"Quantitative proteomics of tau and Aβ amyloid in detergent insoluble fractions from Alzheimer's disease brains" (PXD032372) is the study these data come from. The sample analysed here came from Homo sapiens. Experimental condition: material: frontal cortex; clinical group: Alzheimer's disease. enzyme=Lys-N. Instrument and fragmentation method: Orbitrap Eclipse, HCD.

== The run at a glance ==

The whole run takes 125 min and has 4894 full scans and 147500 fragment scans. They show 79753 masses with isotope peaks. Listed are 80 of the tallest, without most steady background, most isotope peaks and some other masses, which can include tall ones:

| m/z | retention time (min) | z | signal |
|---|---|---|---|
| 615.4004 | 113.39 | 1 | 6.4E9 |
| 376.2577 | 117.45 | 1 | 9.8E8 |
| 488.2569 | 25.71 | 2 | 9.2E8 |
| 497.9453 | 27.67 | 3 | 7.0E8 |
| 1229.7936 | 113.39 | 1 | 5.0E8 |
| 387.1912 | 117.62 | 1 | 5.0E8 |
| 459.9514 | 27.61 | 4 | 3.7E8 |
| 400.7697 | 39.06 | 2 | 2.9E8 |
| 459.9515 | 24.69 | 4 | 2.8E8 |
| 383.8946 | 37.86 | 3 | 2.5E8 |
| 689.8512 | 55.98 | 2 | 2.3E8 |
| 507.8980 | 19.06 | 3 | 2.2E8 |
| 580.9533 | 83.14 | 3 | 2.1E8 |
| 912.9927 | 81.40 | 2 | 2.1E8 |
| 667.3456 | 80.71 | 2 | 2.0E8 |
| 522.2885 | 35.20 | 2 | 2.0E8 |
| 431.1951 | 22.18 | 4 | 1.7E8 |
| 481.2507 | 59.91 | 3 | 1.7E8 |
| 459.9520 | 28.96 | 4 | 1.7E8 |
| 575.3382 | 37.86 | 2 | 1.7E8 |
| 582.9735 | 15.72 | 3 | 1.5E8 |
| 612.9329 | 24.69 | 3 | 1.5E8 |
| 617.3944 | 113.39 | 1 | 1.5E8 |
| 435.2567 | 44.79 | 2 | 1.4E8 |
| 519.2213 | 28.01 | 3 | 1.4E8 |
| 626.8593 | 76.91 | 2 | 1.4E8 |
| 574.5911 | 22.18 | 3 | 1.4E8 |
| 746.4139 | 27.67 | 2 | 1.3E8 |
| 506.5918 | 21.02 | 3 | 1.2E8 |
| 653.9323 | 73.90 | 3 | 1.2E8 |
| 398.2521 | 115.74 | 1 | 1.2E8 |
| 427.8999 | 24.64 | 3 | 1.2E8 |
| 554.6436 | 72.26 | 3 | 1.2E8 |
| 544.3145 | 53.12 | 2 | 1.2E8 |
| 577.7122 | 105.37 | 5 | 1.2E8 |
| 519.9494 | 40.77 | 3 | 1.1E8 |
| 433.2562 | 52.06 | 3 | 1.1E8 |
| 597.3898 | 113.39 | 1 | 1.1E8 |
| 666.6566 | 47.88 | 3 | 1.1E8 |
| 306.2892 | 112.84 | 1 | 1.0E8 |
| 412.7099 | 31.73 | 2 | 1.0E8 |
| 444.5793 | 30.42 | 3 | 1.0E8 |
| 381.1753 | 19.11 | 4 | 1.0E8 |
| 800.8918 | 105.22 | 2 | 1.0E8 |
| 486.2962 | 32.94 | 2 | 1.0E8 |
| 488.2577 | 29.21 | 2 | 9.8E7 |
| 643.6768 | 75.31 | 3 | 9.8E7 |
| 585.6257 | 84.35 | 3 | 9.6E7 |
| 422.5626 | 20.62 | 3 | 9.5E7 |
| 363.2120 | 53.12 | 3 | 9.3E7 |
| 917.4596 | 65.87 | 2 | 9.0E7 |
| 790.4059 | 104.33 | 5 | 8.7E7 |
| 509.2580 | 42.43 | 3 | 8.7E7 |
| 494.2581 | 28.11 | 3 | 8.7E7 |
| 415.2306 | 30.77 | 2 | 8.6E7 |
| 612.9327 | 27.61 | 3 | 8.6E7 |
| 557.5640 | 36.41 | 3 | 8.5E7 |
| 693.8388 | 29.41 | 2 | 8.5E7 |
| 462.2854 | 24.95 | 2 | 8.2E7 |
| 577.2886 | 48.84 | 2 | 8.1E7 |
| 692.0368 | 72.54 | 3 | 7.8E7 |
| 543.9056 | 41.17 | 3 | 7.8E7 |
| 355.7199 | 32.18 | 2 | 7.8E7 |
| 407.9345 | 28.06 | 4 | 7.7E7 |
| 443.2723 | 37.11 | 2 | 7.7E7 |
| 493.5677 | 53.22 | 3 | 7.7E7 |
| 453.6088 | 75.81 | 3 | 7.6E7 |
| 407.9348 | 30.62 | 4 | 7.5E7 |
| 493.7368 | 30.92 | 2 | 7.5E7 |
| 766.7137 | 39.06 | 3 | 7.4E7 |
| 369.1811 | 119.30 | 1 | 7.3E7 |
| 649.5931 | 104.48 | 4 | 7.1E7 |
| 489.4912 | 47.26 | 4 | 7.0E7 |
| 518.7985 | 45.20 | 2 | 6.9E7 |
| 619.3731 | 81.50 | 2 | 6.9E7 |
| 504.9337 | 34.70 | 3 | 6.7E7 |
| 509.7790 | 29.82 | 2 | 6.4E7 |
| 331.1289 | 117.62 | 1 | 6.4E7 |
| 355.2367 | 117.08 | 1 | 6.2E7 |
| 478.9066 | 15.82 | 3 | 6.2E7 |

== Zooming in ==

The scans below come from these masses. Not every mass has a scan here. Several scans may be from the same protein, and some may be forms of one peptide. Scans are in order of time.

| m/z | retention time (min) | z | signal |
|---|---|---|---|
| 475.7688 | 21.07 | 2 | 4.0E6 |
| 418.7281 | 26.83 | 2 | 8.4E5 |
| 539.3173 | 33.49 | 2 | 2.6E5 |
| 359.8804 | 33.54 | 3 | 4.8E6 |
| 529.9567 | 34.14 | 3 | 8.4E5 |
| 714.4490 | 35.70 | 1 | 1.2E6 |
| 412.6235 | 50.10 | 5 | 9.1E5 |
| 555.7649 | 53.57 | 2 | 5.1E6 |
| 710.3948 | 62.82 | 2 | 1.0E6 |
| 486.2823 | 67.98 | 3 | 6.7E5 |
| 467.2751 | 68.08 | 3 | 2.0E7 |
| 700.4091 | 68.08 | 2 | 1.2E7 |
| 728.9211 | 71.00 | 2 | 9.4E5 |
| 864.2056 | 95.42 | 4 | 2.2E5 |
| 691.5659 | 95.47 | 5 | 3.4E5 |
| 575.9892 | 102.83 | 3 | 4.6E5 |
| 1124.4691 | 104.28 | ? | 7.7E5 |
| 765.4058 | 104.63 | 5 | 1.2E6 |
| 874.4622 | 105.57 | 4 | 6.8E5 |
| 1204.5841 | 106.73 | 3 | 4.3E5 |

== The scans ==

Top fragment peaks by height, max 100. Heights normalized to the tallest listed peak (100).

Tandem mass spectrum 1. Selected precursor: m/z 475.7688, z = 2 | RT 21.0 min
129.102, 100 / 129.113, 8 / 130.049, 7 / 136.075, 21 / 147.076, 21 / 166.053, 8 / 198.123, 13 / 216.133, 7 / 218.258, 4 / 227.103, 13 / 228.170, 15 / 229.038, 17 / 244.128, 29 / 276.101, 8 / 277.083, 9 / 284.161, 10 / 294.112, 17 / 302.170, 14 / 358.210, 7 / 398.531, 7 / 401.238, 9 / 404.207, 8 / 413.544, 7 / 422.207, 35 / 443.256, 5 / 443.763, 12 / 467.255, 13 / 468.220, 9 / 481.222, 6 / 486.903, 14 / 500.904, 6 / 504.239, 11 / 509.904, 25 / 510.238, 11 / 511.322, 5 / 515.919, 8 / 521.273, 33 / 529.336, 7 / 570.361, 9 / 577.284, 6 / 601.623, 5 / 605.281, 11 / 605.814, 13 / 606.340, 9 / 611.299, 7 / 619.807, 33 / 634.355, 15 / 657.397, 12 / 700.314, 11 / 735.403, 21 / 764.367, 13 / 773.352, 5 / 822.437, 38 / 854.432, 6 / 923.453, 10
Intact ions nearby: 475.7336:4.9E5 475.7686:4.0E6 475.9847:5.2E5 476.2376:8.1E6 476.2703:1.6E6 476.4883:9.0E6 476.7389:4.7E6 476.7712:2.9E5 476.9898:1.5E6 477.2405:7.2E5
Labelled peaks:
166.053: y1
198.123: b2-18
216.133: b2
276.101: y2-18
277.083: y2-17
284.161: STI-18 internal
294.112: y2
302.170: STI internal
358.210: y3-64
401.238: STIV internal
422.207: y3
467.255: p-17(2+)
504.239: y4-17
511.322: b5-18
521.273: y4
529.336: b5
570.361: y5-64
634.355: y5
735.403: y6
822.437: y7
Top hit: KSTIVKQM[Oxidation] (confidence 99%)

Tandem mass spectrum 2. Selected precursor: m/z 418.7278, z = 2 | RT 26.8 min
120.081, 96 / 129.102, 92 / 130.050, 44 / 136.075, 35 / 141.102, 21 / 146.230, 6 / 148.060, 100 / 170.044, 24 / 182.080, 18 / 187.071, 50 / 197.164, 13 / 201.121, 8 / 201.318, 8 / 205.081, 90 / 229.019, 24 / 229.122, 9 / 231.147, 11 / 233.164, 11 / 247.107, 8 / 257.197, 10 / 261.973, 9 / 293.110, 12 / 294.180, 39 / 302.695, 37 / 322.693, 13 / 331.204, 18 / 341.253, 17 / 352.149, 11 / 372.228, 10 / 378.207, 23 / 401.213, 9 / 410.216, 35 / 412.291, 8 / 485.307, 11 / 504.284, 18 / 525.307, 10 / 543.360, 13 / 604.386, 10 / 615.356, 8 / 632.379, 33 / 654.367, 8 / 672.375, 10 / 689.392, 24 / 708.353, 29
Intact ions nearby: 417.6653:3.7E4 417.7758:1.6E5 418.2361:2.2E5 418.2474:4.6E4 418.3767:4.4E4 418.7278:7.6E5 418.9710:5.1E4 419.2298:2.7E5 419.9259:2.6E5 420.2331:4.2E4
Labelled peaks:
120.081: immonium F
130.050: y1-18
148.060: y1
187.071: y2-18
205.081: y2
257.197: b2
352.149: y3
372.228: b3
410.216: p-17(2+)
485.307: b4
504.284: KDLF internal
615.356: b5-17
632.379: b5
672.375: b6-17
689.392: b6
708.353: y6
Top hit: KKDLFGE (confidence 99%)

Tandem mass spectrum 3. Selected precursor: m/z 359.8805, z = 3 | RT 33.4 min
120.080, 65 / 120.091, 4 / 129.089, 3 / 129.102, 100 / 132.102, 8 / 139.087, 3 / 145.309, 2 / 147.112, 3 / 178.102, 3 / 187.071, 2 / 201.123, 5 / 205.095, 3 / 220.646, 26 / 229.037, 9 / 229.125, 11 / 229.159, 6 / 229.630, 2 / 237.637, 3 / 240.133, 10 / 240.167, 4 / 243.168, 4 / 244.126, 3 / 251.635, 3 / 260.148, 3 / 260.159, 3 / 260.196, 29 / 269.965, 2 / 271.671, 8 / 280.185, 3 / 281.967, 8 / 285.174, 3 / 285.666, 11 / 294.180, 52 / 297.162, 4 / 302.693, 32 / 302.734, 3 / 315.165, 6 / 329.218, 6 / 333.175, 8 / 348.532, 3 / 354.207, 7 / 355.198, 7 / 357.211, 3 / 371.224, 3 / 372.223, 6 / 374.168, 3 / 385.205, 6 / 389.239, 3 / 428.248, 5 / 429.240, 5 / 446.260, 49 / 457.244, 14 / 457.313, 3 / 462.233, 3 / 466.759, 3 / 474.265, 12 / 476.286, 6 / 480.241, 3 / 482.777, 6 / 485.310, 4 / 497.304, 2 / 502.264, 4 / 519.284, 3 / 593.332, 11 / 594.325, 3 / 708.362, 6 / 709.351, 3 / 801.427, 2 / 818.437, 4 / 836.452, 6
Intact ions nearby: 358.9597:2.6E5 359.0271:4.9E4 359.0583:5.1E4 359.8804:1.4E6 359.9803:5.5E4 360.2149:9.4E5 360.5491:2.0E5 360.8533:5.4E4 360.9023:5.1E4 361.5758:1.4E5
Relative to scan 2, this peptide measures about 241.18 Da heavier. The peaks in common include scan 2's b3 and b4. Moved by the same mass: scan 2's y1 to 389.239 (y3 here), y2 to 446.260 (y4 here), y3 to 593.332 (y5 here).
Labelled peaks:
120.080: immonium F
129.102: b2(2+)
132.102: y1
178.102: b3-17(2+)
187.071: GE internal
205.095: FG internal
240.167: b2-17
243.168: y2-17
260.196: y2
315.165: GEK internal
354.207: p-17(3+)
355.198: b3-17
357.211: KDL internal
371.224: y3-18
372.223: b3
389.239: y3
428.248: y4-18
446.260: y4
457.313: a4
462.233: FGEK internal
466.759: y8-17(2+)
485.310: b4
593.332: y5
818.437: b7
Top hit: KKDLFGEKI (confidence 99%)

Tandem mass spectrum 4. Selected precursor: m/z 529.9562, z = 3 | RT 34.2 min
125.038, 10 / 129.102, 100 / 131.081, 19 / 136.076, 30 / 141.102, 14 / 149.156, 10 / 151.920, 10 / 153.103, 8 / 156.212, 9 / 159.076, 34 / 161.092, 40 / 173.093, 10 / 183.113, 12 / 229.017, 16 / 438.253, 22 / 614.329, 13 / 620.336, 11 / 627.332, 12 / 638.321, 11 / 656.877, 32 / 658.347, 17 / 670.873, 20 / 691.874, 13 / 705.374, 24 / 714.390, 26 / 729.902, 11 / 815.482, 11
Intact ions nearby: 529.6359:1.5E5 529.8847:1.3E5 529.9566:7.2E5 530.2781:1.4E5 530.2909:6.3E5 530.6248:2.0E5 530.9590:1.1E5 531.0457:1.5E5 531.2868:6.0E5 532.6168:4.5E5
Labelled peaks:
161.092: y2
183.113: b2-17
614.329: b11(2+)
638.321: y12(2+)
670.873: b12(2+)
714.390: b13(2+)
Top hit: KAIEKN[Deamidated]LKEDGISAA (confidence 80%)

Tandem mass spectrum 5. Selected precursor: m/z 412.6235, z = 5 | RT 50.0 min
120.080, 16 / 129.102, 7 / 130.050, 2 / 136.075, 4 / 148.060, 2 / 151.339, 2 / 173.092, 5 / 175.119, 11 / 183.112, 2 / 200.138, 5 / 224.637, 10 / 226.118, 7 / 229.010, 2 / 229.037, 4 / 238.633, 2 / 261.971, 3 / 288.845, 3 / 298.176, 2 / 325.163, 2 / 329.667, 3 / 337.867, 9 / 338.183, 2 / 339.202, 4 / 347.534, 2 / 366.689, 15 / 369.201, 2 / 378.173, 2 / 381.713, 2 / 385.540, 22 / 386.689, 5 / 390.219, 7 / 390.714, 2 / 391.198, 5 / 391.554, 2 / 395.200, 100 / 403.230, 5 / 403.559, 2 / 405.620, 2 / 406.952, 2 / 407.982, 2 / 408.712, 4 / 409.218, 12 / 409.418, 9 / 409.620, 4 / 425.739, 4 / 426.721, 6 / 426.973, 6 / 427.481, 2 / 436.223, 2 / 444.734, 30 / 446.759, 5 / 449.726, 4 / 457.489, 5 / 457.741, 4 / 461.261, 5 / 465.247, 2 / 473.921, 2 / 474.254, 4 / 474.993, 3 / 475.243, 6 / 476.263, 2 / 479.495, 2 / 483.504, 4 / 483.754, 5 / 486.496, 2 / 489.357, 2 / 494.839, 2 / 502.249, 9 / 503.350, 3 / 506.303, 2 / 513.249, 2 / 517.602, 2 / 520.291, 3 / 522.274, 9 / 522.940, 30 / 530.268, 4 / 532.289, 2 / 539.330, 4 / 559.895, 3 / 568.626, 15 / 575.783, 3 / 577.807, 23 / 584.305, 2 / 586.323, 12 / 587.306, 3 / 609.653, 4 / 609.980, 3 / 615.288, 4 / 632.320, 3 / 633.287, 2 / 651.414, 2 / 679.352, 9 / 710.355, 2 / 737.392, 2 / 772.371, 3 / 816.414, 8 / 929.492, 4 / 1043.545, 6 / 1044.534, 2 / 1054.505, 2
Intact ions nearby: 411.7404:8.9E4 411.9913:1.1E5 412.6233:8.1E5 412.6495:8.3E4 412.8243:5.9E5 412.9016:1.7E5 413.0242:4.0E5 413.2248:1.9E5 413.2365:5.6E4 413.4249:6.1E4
Labelled peaks:
120.080: immonium F
175.119: y1
226.118: b2-17
238.633: b4-17(2+)
329.667: y5-17(2+)
338.183: y5(2+)
339.202: b3-17
366.689: y6(2+)
386.689: y7-17(2+)
390.219: b6-17(2+)
391.198: y3
395.200: y7(2+)
409.218: p-17(5+)
409.418: p-17(5+) M+1
409.620: p-17(5+) M+2
436.223: y8-17(2+)
444.734: y8(2+)
446.759: b7-17(2+)
473.921: y12(3+)
476.263: b4-17
502.249: y9(2+)
520.291: b8-17(2+)
522.940: y13(3+)
530.268: y4-17
532.289: RLFD internal
568.626: y14(3+)
575.783: y10(2+)
577.807: b9-17(2+)
586.323: b9(2+)
632.320: y11(2+)
772.371: y7-17
Top hit: KNLHFRLFDVGGQRSER (confidence 99%)

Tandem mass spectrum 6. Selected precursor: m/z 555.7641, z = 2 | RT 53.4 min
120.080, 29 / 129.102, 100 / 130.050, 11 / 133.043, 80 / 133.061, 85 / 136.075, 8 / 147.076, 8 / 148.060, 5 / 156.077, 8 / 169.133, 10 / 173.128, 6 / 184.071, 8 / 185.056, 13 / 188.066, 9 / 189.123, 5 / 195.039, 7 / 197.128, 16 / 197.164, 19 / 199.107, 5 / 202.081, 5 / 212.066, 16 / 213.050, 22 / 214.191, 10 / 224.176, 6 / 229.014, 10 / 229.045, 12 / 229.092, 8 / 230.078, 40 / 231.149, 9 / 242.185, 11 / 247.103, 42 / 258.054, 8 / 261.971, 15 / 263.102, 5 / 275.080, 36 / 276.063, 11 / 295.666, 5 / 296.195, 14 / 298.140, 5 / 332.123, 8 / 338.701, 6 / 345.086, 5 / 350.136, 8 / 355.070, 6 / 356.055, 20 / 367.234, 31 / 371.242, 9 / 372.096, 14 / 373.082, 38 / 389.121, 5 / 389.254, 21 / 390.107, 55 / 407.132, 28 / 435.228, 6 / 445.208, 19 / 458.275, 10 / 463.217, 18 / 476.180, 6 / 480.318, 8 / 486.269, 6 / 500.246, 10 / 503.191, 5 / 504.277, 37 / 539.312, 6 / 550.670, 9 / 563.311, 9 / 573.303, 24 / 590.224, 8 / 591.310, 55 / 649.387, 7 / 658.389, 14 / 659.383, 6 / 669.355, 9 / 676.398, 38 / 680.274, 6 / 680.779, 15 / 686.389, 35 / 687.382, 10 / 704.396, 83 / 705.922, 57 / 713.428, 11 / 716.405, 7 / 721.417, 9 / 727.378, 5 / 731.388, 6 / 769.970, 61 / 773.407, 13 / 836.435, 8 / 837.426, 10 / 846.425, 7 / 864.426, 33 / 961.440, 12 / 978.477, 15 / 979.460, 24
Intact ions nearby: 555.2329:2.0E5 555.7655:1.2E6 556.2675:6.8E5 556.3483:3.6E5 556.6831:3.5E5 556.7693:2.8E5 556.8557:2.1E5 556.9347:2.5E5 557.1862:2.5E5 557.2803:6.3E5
Labelled peaks:
120.080: immonium F
133.043: immonium C(cam)
133.061: y1
214.191: a2
224.176: b2-18
229.092: y2-18
230.078: y2-17
242.185: b2
247.103: y2
332.123: FDS-18 internal
350.136: FDS internal
371.242: b3-18
389.121: y3-18
389.254: b3
390.107: y3-17
407.132: y3
463.217: LFDS internal
476.180: DSIC[Carbamidomethyl] internal
486.269: b4-18
503.191: y4-17
504.277: b4
573.303: b5-18
590.224: y5-17
591.310: b5
676.398: a6
686.389: b6-18
704.396: b6
836.435: a7
846.425: b7-18
864.426: b7
961.440: b8-17
978.477: b8
Top hit: KLFDSIC[Carbamidomethyl]NN (confidence 99%)

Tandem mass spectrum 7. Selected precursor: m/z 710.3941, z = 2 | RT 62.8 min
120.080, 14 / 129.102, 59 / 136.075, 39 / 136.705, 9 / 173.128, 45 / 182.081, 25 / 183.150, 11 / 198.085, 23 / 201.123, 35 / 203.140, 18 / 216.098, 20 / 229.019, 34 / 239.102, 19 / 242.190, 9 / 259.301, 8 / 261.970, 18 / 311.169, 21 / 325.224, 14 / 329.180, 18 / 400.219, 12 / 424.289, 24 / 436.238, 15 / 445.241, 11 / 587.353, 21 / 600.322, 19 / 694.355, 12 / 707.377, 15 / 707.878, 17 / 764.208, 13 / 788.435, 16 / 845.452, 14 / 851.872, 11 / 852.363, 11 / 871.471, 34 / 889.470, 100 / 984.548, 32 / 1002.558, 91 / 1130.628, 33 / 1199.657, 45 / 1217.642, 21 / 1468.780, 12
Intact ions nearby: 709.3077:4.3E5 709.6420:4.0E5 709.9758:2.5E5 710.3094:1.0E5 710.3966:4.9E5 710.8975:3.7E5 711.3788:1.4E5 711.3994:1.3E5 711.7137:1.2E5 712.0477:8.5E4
Labelled peaks:
136.075: immonium Y
173.128: SL-28 internal
198.085: NT-18 internal
201.123: SL internal
203.140: y2
216.098: NT internal
325.224: b3
329.180: b6-17(2+)
400.219: y4-18
424.289: b4
436.238: b8-18(2+)
445.241: b8(2+)
587.353: b5
600.322: b11-18(2+)
788.435: b7
871.471: b8-18
889.470: b8
984.548: b9-18
1002.558: b9
1130.628: b10
1199.657: b11-18
1217.642: b11
Top hit: KPVVYSNTIQSLA (confidence 99%)

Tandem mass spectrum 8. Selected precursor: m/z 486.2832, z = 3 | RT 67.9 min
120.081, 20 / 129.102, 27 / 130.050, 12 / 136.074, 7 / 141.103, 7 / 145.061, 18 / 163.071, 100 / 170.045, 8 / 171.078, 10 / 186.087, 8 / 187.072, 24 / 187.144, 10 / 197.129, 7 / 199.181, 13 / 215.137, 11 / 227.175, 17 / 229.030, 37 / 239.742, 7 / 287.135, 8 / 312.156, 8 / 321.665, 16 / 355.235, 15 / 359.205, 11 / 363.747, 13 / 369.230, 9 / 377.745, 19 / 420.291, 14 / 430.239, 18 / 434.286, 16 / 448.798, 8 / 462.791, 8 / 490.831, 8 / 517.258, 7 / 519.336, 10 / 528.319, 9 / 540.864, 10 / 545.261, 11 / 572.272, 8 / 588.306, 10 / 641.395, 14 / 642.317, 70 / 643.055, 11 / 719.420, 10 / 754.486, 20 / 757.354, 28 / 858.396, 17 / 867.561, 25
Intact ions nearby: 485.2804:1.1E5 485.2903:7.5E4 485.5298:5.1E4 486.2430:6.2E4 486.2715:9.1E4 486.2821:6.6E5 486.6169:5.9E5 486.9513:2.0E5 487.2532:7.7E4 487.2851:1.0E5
Labelled peaks:
145.061: y2-18
163.071: y2
186.087: GAG internal
355.235: LLGA internal
369.230: b6-17(2+)
377.745: b6(2+)
434.286: b7(2+)
490.831: b8(2+)
519.336: b9(2+)
528.319: b4
572.272: y7-18
641.395: b5
754.486: b6
867.561: b7
Top hit: KD[Carbamidomethyl]VKLLLLGAGESG (confidence 35%) / KDVK[Carbamidomethyl]LLLLGAGESG (confidence 30%) / [Carbamidomethyl]-KDVKLLLLGAGESG (confidence 5%)

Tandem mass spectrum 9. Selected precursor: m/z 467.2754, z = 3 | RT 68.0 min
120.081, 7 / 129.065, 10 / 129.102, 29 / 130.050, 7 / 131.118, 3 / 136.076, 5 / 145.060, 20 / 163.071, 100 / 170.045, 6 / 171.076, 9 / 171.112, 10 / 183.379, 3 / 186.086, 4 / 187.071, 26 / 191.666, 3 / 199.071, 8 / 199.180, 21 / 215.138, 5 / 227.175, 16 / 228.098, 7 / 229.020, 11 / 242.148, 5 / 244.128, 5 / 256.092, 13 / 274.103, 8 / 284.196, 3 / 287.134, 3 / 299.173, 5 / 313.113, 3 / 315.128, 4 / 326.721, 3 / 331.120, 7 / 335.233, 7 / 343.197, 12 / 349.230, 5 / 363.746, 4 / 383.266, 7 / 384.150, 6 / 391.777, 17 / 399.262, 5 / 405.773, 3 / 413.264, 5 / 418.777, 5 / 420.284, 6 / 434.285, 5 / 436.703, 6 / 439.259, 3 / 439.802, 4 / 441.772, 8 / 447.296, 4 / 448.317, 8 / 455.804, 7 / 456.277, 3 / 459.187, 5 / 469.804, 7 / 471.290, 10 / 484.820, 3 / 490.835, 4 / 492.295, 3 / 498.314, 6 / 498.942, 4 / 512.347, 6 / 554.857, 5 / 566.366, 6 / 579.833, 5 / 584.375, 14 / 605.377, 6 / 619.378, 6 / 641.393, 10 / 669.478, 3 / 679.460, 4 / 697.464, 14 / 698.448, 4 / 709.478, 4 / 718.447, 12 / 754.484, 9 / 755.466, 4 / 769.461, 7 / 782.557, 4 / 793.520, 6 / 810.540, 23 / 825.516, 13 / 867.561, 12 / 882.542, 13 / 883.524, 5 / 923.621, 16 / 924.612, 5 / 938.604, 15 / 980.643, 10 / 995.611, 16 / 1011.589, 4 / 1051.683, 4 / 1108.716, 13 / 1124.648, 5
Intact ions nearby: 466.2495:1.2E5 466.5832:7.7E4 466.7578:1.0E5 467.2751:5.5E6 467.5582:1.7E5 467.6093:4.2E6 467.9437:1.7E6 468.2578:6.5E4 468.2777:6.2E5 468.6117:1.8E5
Labelled peaks:
145.060: y2-18
163.071: y2
186.086: GAG internal
242.148: LGA internal
244.128: b2
274.103: y3-18
284.196: LLG internal
299.173: LGAG internal
315.128: GAGE internal
331.120: y4-18
343.197: b3
349.230: b6(2+)
405.773: b7(2+)
456.277: DVKL internal
459.187: y6-18
471.290: b4
490.835: b9(2+)
554.857: b11(2+)
566.366: b5-18
584.375: b5
619.378: b12(2+)
697.464: b6
793.520: b7-17
810.540: b7
923.621: b8
980.643: b9
1051.683: b10
1108.716: b11
Top hit: KDVKLLLLGAGESG (confidence 99%)

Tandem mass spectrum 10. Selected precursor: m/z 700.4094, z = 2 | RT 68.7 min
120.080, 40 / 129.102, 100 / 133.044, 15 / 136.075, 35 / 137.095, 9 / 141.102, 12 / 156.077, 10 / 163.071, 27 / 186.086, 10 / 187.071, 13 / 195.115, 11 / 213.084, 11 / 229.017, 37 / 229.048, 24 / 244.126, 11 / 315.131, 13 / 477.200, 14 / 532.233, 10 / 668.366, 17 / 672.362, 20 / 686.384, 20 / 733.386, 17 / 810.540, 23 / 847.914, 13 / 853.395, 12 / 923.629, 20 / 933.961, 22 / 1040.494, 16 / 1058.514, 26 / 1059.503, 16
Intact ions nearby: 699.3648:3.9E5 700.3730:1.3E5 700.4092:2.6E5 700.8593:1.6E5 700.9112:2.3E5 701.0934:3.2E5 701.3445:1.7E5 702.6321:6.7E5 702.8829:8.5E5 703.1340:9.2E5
Same neutral mass as scan 9, in a different charge state. Shared peaks include that scan's b2, b7, b8 and y2.
Labelled peaks:
163.071: y2
244.126: b2
477.200: y6
810.540: b7
923.629: b8
Top hit: KDVKLLLLGAGESG (confidence 90%)

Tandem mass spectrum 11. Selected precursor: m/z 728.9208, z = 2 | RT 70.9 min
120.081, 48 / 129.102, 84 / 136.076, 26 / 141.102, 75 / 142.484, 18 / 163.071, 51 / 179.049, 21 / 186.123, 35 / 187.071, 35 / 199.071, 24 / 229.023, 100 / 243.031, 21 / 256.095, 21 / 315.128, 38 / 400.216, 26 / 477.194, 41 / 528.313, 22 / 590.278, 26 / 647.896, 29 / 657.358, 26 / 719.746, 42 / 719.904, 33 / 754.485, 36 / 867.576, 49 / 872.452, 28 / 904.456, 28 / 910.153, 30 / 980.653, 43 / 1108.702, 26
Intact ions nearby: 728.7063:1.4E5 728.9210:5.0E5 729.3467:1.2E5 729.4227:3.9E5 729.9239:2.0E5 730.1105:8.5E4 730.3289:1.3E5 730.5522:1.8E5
Against scan 9, this peptide measures about 57.02 Da heavier. Shared peaks include scan 9's y2. Shifted by that mass: scan 9's b3 to 400.216, b4 to 528.313, b6 to 754.485, b7 to 867.576, b8 to 980.653.
Labelled peaks:
163.071: y2
186.123: b1
315.128: GAGE internal
400.216: b3
477.194: y6
528.313: b4
590.278: y7
647.896: b12(2+)
754.485: b6
867.576: b7
980.653: b8
1108.702: b10
Top hit: [Carbamidomethyl]-KDVKLLLLGAGESG (confidence 60%) / KD[Carbamidomethyl]VKLLLLGAGESG (confidence 15%) / K[Carbamidomethyl]DVKLLLLGAGESG (confidence 10%)

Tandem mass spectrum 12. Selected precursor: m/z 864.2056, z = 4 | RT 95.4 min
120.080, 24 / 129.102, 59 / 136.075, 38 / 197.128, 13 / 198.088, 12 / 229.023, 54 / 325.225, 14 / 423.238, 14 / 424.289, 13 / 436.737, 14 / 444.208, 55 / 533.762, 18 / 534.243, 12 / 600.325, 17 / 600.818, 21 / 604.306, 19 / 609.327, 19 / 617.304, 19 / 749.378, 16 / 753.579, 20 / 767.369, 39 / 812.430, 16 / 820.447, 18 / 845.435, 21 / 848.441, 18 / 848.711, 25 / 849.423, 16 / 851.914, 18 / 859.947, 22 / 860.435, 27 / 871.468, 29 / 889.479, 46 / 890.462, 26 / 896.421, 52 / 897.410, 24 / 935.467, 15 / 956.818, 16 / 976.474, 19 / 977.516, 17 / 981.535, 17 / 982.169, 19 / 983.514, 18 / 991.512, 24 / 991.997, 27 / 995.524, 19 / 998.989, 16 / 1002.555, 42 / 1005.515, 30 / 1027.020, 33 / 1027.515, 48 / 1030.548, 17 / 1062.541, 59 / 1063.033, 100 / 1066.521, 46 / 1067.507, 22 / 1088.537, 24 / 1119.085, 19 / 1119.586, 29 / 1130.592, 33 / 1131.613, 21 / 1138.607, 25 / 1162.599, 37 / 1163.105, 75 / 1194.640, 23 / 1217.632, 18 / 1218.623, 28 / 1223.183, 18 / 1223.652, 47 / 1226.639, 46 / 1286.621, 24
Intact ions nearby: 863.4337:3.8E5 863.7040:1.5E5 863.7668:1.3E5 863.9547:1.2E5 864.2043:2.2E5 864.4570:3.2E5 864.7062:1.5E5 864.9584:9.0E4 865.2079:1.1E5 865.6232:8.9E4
Relative to scan 7, this peptide measures about 2034.02 Da heavier. Recurring here: that scan's b3, b4, b8, b9 and b11.
Labelled peaks:
136.075: immonium Y
325.225: b3
424.289: b4
436.737: b8-17(2+)
533.762: y9(2+)
600.325: b11-18(2+)
600.818: b11-17(2+)
604.306: y5
609.327: b11(2+)
767.369: y6
859.947: p-17(4+)
871.468: b8-18
889.479: b8
896.421: y7
991.512: y17(2+)
1002.555: b9
1027.020: y18(2+)
1027.515: y18(2+) M+1
1030.548: y19-64(2+)
1062.541: y19(2+)
1066.521: y9
1119.085: y20(2+)
1119.586: y20(2+) M+1
1162.599: y21(2+)
1163.105: y21(2+) M+1
1194.640: b22(2+)
1217.632: b11
1223.183: b23(2+)
1226.639: y22(2+)
Top hit: KPVVYSNTIQSLAAIVRAM[Oxidation]DTLGIEYGDKER (confidence 90%)

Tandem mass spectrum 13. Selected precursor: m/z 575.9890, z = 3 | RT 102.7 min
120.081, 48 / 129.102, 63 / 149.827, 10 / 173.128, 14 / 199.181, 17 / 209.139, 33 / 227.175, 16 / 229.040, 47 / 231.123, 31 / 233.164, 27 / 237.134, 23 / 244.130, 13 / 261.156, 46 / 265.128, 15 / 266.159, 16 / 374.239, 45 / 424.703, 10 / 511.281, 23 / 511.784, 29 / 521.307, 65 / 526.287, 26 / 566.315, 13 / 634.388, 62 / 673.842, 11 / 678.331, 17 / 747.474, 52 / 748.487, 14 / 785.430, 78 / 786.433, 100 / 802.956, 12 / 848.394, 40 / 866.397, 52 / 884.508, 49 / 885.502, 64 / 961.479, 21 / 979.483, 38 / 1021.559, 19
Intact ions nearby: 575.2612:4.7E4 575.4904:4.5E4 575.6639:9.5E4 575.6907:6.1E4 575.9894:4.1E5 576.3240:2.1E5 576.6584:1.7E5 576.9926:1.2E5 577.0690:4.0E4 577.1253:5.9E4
Labelled peaks:
120.081: immonium F
129.102: y1-18
199.181: II-28 internal
227.175: II internal
244.130: y2-17
261.156: y2
374.239: y3
424.703: b7-18(2+)
521.307: y4
634.388: y5
678.331: b5
747.474: y6
848.394: b7-18
866.397: b7
961.479: b8-18
979.483: b8
Top hit: KWFTDTSIILFLNK (confidence 99%)

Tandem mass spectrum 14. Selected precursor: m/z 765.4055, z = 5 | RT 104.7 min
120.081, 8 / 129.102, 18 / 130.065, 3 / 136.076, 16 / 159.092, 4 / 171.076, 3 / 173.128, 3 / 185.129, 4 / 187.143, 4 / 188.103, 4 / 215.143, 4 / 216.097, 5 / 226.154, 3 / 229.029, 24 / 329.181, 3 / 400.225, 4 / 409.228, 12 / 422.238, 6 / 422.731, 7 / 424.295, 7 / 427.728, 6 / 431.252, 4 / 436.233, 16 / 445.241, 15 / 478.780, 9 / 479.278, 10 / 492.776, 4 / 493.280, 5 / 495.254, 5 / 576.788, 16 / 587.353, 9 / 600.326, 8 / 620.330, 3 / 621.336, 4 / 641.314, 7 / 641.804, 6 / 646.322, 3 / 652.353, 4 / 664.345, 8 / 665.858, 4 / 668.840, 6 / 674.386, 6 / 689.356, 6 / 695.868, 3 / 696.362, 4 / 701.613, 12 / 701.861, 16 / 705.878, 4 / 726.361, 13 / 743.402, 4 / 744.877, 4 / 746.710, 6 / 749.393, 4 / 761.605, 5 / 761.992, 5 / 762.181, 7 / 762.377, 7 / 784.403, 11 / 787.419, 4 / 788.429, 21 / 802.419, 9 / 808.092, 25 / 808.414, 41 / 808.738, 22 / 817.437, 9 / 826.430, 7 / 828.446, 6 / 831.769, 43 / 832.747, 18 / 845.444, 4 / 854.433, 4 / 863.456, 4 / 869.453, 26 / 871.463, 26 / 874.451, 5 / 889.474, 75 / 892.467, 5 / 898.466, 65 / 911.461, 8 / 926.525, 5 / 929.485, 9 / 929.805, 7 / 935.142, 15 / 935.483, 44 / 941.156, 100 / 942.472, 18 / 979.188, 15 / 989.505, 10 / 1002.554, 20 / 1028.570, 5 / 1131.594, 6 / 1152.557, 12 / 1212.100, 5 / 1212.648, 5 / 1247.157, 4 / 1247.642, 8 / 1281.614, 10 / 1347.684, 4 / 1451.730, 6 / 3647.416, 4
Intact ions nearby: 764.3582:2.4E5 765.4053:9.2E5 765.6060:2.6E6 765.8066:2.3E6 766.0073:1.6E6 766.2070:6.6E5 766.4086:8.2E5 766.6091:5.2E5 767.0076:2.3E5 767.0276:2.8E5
Against scan 7, the neutral mass is about 2403.22 Da heavier. The peaks in common include scan 7's b4, b5, b7, b8, b8(2+) and b9.
Labelled peaks:
136.076: immonium Y
185.129: LA internal
188.103: NT-28 internal
216.097: NT internal
226.154: b2
329.181: b6-17(2+)
400.225: y7-18(2+)
409.228: y7(2+)
424.295: b4
436.233: b8-18(2+)
445.241: b8(2+)
492.776: b9-18(2+)
493.280: b9-17(2+)
495.254: y9(2+)
576.788: y10(2+)
587.353: b5
600.326: b11-18(2+)
641.314: y11(2+)
674.386: b6
689.356: y6
726.361: y13(2+)
746.710: y20(3+)
761.992: p-17(5+)
784.403: y21(3+)
788.429: b7
808.092: y22(3+)
817.437: y7
831.769: y23(3+)
869.453: y24(3+)
871.463: b8-18
889.474: b8
898.466: y25(3+)
941.156: y26(3+)
989.505: y9
1002.554: b9
1152.557: y10
1247.157: y23(2+)
1281.614: y11
1451.730: y13
Top hit: KPVVYSNTIQSLAAIVRAMDTLGIEYGDKERKADA (confidence 99%)

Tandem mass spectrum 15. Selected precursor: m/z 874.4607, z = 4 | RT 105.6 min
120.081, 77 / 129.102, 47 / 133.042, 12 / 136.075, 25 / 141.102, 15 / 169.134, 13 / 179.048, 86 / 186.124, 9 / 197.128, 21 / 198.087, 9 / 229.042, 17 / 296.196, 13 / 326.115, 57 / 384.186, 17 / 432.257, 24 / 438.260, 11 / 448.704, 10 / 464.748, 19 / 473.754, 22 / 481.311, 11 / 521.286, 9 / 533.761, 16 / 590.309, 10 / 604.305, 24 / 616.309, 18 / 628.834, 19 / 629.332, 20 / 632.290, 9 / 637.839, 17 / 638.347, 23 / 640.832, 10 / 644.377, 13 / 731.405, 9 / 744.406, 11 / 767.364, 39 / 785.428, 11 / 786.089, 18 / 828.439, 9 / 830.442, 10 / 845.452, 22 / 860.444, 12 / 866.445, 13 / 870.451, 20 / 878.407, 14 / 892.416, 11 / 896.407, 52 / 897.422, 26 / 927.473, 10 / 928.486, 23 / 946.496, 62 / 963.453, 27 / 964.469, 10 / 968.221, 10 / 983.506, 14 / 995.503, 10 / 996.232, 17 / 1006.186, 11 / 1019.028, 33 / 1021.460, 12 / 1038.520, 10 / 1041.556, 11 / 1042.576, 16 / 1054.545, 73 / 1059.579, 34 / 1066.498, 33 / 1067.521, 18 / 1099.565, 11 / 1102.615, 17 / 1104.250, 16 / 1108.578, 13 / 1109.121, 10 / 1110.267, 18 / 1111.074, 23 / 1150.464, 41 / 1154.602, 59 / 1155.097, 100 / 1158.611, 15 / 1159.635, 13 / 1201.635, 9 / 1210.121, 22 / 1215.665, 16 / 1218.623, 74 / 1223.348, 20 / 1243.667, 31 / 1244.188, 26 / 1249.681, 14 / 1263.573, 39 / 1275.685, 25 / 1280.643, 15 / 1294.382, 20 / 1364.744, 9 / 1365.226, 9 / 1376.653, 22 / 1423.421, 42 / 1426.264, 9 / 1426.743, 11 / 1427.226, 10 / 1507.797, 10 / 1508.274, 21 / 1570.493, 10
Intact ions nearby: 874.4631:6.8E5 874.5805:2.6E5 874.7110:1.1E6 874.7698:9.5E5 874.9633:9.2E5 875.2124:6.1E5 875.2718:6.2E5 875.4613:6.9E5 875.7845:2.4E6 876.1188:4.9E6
Labelled peaks:
136.075: immonium Y
169.134: PV-28 internal
197.128: PV internal
296.196: PVV internal
384.186: y6(2+)
432.257: y3
448.704: y7(2+)
464.748: b8-18(2+)
473.754: b8(2+)
481.311: b4
521.286: b9-18(2+)
533.761: y9(2+)
590.309: y10(2+)
604.305: y5
628.834: b11-18(2+)
629.332: b11-17(2+)
637.839: b11(2+)
638.347: b11(2+) M+1
640.832: y11(2+)
644.377: b5
731.405: b6
767.364: y6
828.439: b7-17
845.452: b7
878.407: y7-18
896.407: y7
928.486: b8-18
946.496: b8
983.506: y17(2+)
1019.028: y18(2+)
1038.520: y28(3+)
1041.556: b9-18
1042.576: b9-17
1054.545: y19(2+)
1059.579: b9
1066.498: y9
1099.565: b20-17(2+)
1111.074: y20(2+)
1154.602: y21(2+)
1155.097: y21(2+) M+1
1158.611: b21(2+)
1210.121: y22-17(2+)
1218.623: y22(2+)
1243.667: b23(2+)
1280.643: y11
1364.744: b25(2+)
Top hit: K[Carbamidomethyl]PVVYSNTIQSLAAIVRAMDTLGIEYGDKER (confidence 45%) / [Carbamidomethyl]-KPVVYSNTIQSLAAIVRAMDTLGIEYGDKER (confidence 15%)

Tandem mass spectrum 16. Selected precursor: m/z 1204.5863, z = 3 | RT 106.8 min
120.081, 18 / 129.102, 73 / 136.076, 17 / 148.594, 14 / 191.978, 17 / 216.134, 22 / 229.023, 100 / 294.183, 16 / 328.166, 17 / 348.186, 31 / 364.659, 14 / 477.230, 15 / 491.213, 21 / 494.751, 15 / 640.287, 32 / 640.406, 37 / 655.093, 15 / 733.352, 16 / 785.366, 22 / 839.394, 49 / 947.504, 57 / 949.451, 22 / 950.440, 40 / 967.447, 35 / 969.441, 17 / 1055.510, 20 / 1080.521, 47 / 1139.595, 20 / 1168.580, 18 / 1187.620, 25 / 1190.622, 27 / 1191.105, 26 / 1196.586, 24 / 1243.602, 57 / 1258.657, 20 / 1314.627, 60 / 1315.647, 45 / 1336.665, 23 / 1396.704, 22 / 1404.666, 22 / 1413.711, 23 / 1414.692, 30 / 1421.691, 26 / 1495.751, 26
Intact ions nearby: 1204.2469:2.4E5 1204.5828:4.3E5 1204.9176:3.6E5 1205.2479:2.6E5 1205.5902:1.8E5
Labelled peaks:
120.081: immonium F
136.076: immonium Y
216.134: b2
348.186: y3
477.230: y4
491.213: PEYT internal
640.287: y5
640.406: b6
839.394: y7
947.504: b8
949.451: y8-18
950.440: y8-17
967.447: y8
1055.510: b19-17(2+)
1080.521: y9
1243.602: y10
1314.627: y11
1336.665: b11
1413.711: y12
Top hit: KSPLTIC[Carbamidomethyl]FPEYTGPSAFTEAVAYIQAQYESKN as its M+1 isotope (confidence 90%)

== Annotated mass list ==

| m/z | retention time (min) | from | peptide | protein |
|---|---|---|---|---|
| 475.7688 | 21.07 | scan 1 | KSTIVKQM[Oxidation] | GNAO1 (or a close relative) |
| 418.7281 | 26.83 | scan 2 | KKDLFGE | GNAO1 |
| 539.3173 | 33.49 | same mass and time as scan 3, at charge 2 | KKDLFGEKI | GNAO1 |
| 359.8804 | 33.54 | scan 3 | KKDLFGEKI | GNAO1 |
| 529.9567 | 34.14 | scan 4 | KAIEKN[Deamidated]LKEDGISAA (uncertain) | GNAO1, if the peptide is right |
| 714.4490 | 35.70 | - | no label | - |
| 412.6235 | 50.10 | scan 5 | KNLHFRLFDVGGQRSER | GNAO1 |
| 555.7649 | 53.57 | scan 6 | KLFDSIC[Carbamidomethyl]NN | a variant or close relative of GNAO1 |
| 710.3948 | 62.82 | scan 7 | KPVVYSNTIQSLA | GNAO1 |
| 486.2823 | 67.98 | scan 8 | KD[Carbamidomethyl]VKLLLLGAGESG (only a guess) | GNAO1, if the peptide is right |
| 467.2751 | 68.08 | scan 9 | KDVKLLLLGAGESG | GNAO1 |
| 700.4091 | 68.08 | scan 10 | KDVKLLLLGAGESG | GNAO1 |
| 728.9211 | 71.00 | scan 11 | [Carbamidomethyl]-KDVKLLLLGAGESG (site uncertain) | GNAO1 |
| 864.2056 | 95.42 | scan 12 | KPVVYSNTIQSLAAIVRAM[Oxidation]DTLGIEYGDKER | GNAO1 |
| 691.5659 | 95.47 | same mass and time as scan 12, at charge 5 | KPVVYSNTIQSLAAIVRAM[Oxidation]DTLGIEYGDKER | GNAO1 |
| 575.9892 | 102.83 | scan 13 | KWFTDTSIILFLNK | a variant or close relative of GNAO1 |
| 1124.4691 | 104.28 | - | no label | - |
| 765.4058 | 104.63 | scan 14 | KPVVYSNTIQSLAAIVRAMDTLGIEYGDKERKADA | GNAO1 |
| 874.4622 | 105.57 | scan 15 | K[Carbamidomethyl]PVVYSNTIQSLAAIVRAMDTLGIEYGDKER (only a guess) | GNAO1, if the peptide is right |
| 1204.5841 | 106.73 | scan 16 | KSPLTIC[Carbamidomethyl]FPEYTGPSAFTEAVAYIQAQYESKN as its M+1 isotope | a variant or close relative of GNAO1 |

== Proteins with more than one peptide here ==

- Scans 1, 2, 3, 5, 6, 7, 9, 10, 11, 12, 13, 14 and 16: 11 peptides of Guanine nucleotide-binding protein G(o) subunit alpha (GNAO1, P09471) or of its close relatives. Scans 4, 8 and 15 may belong here too.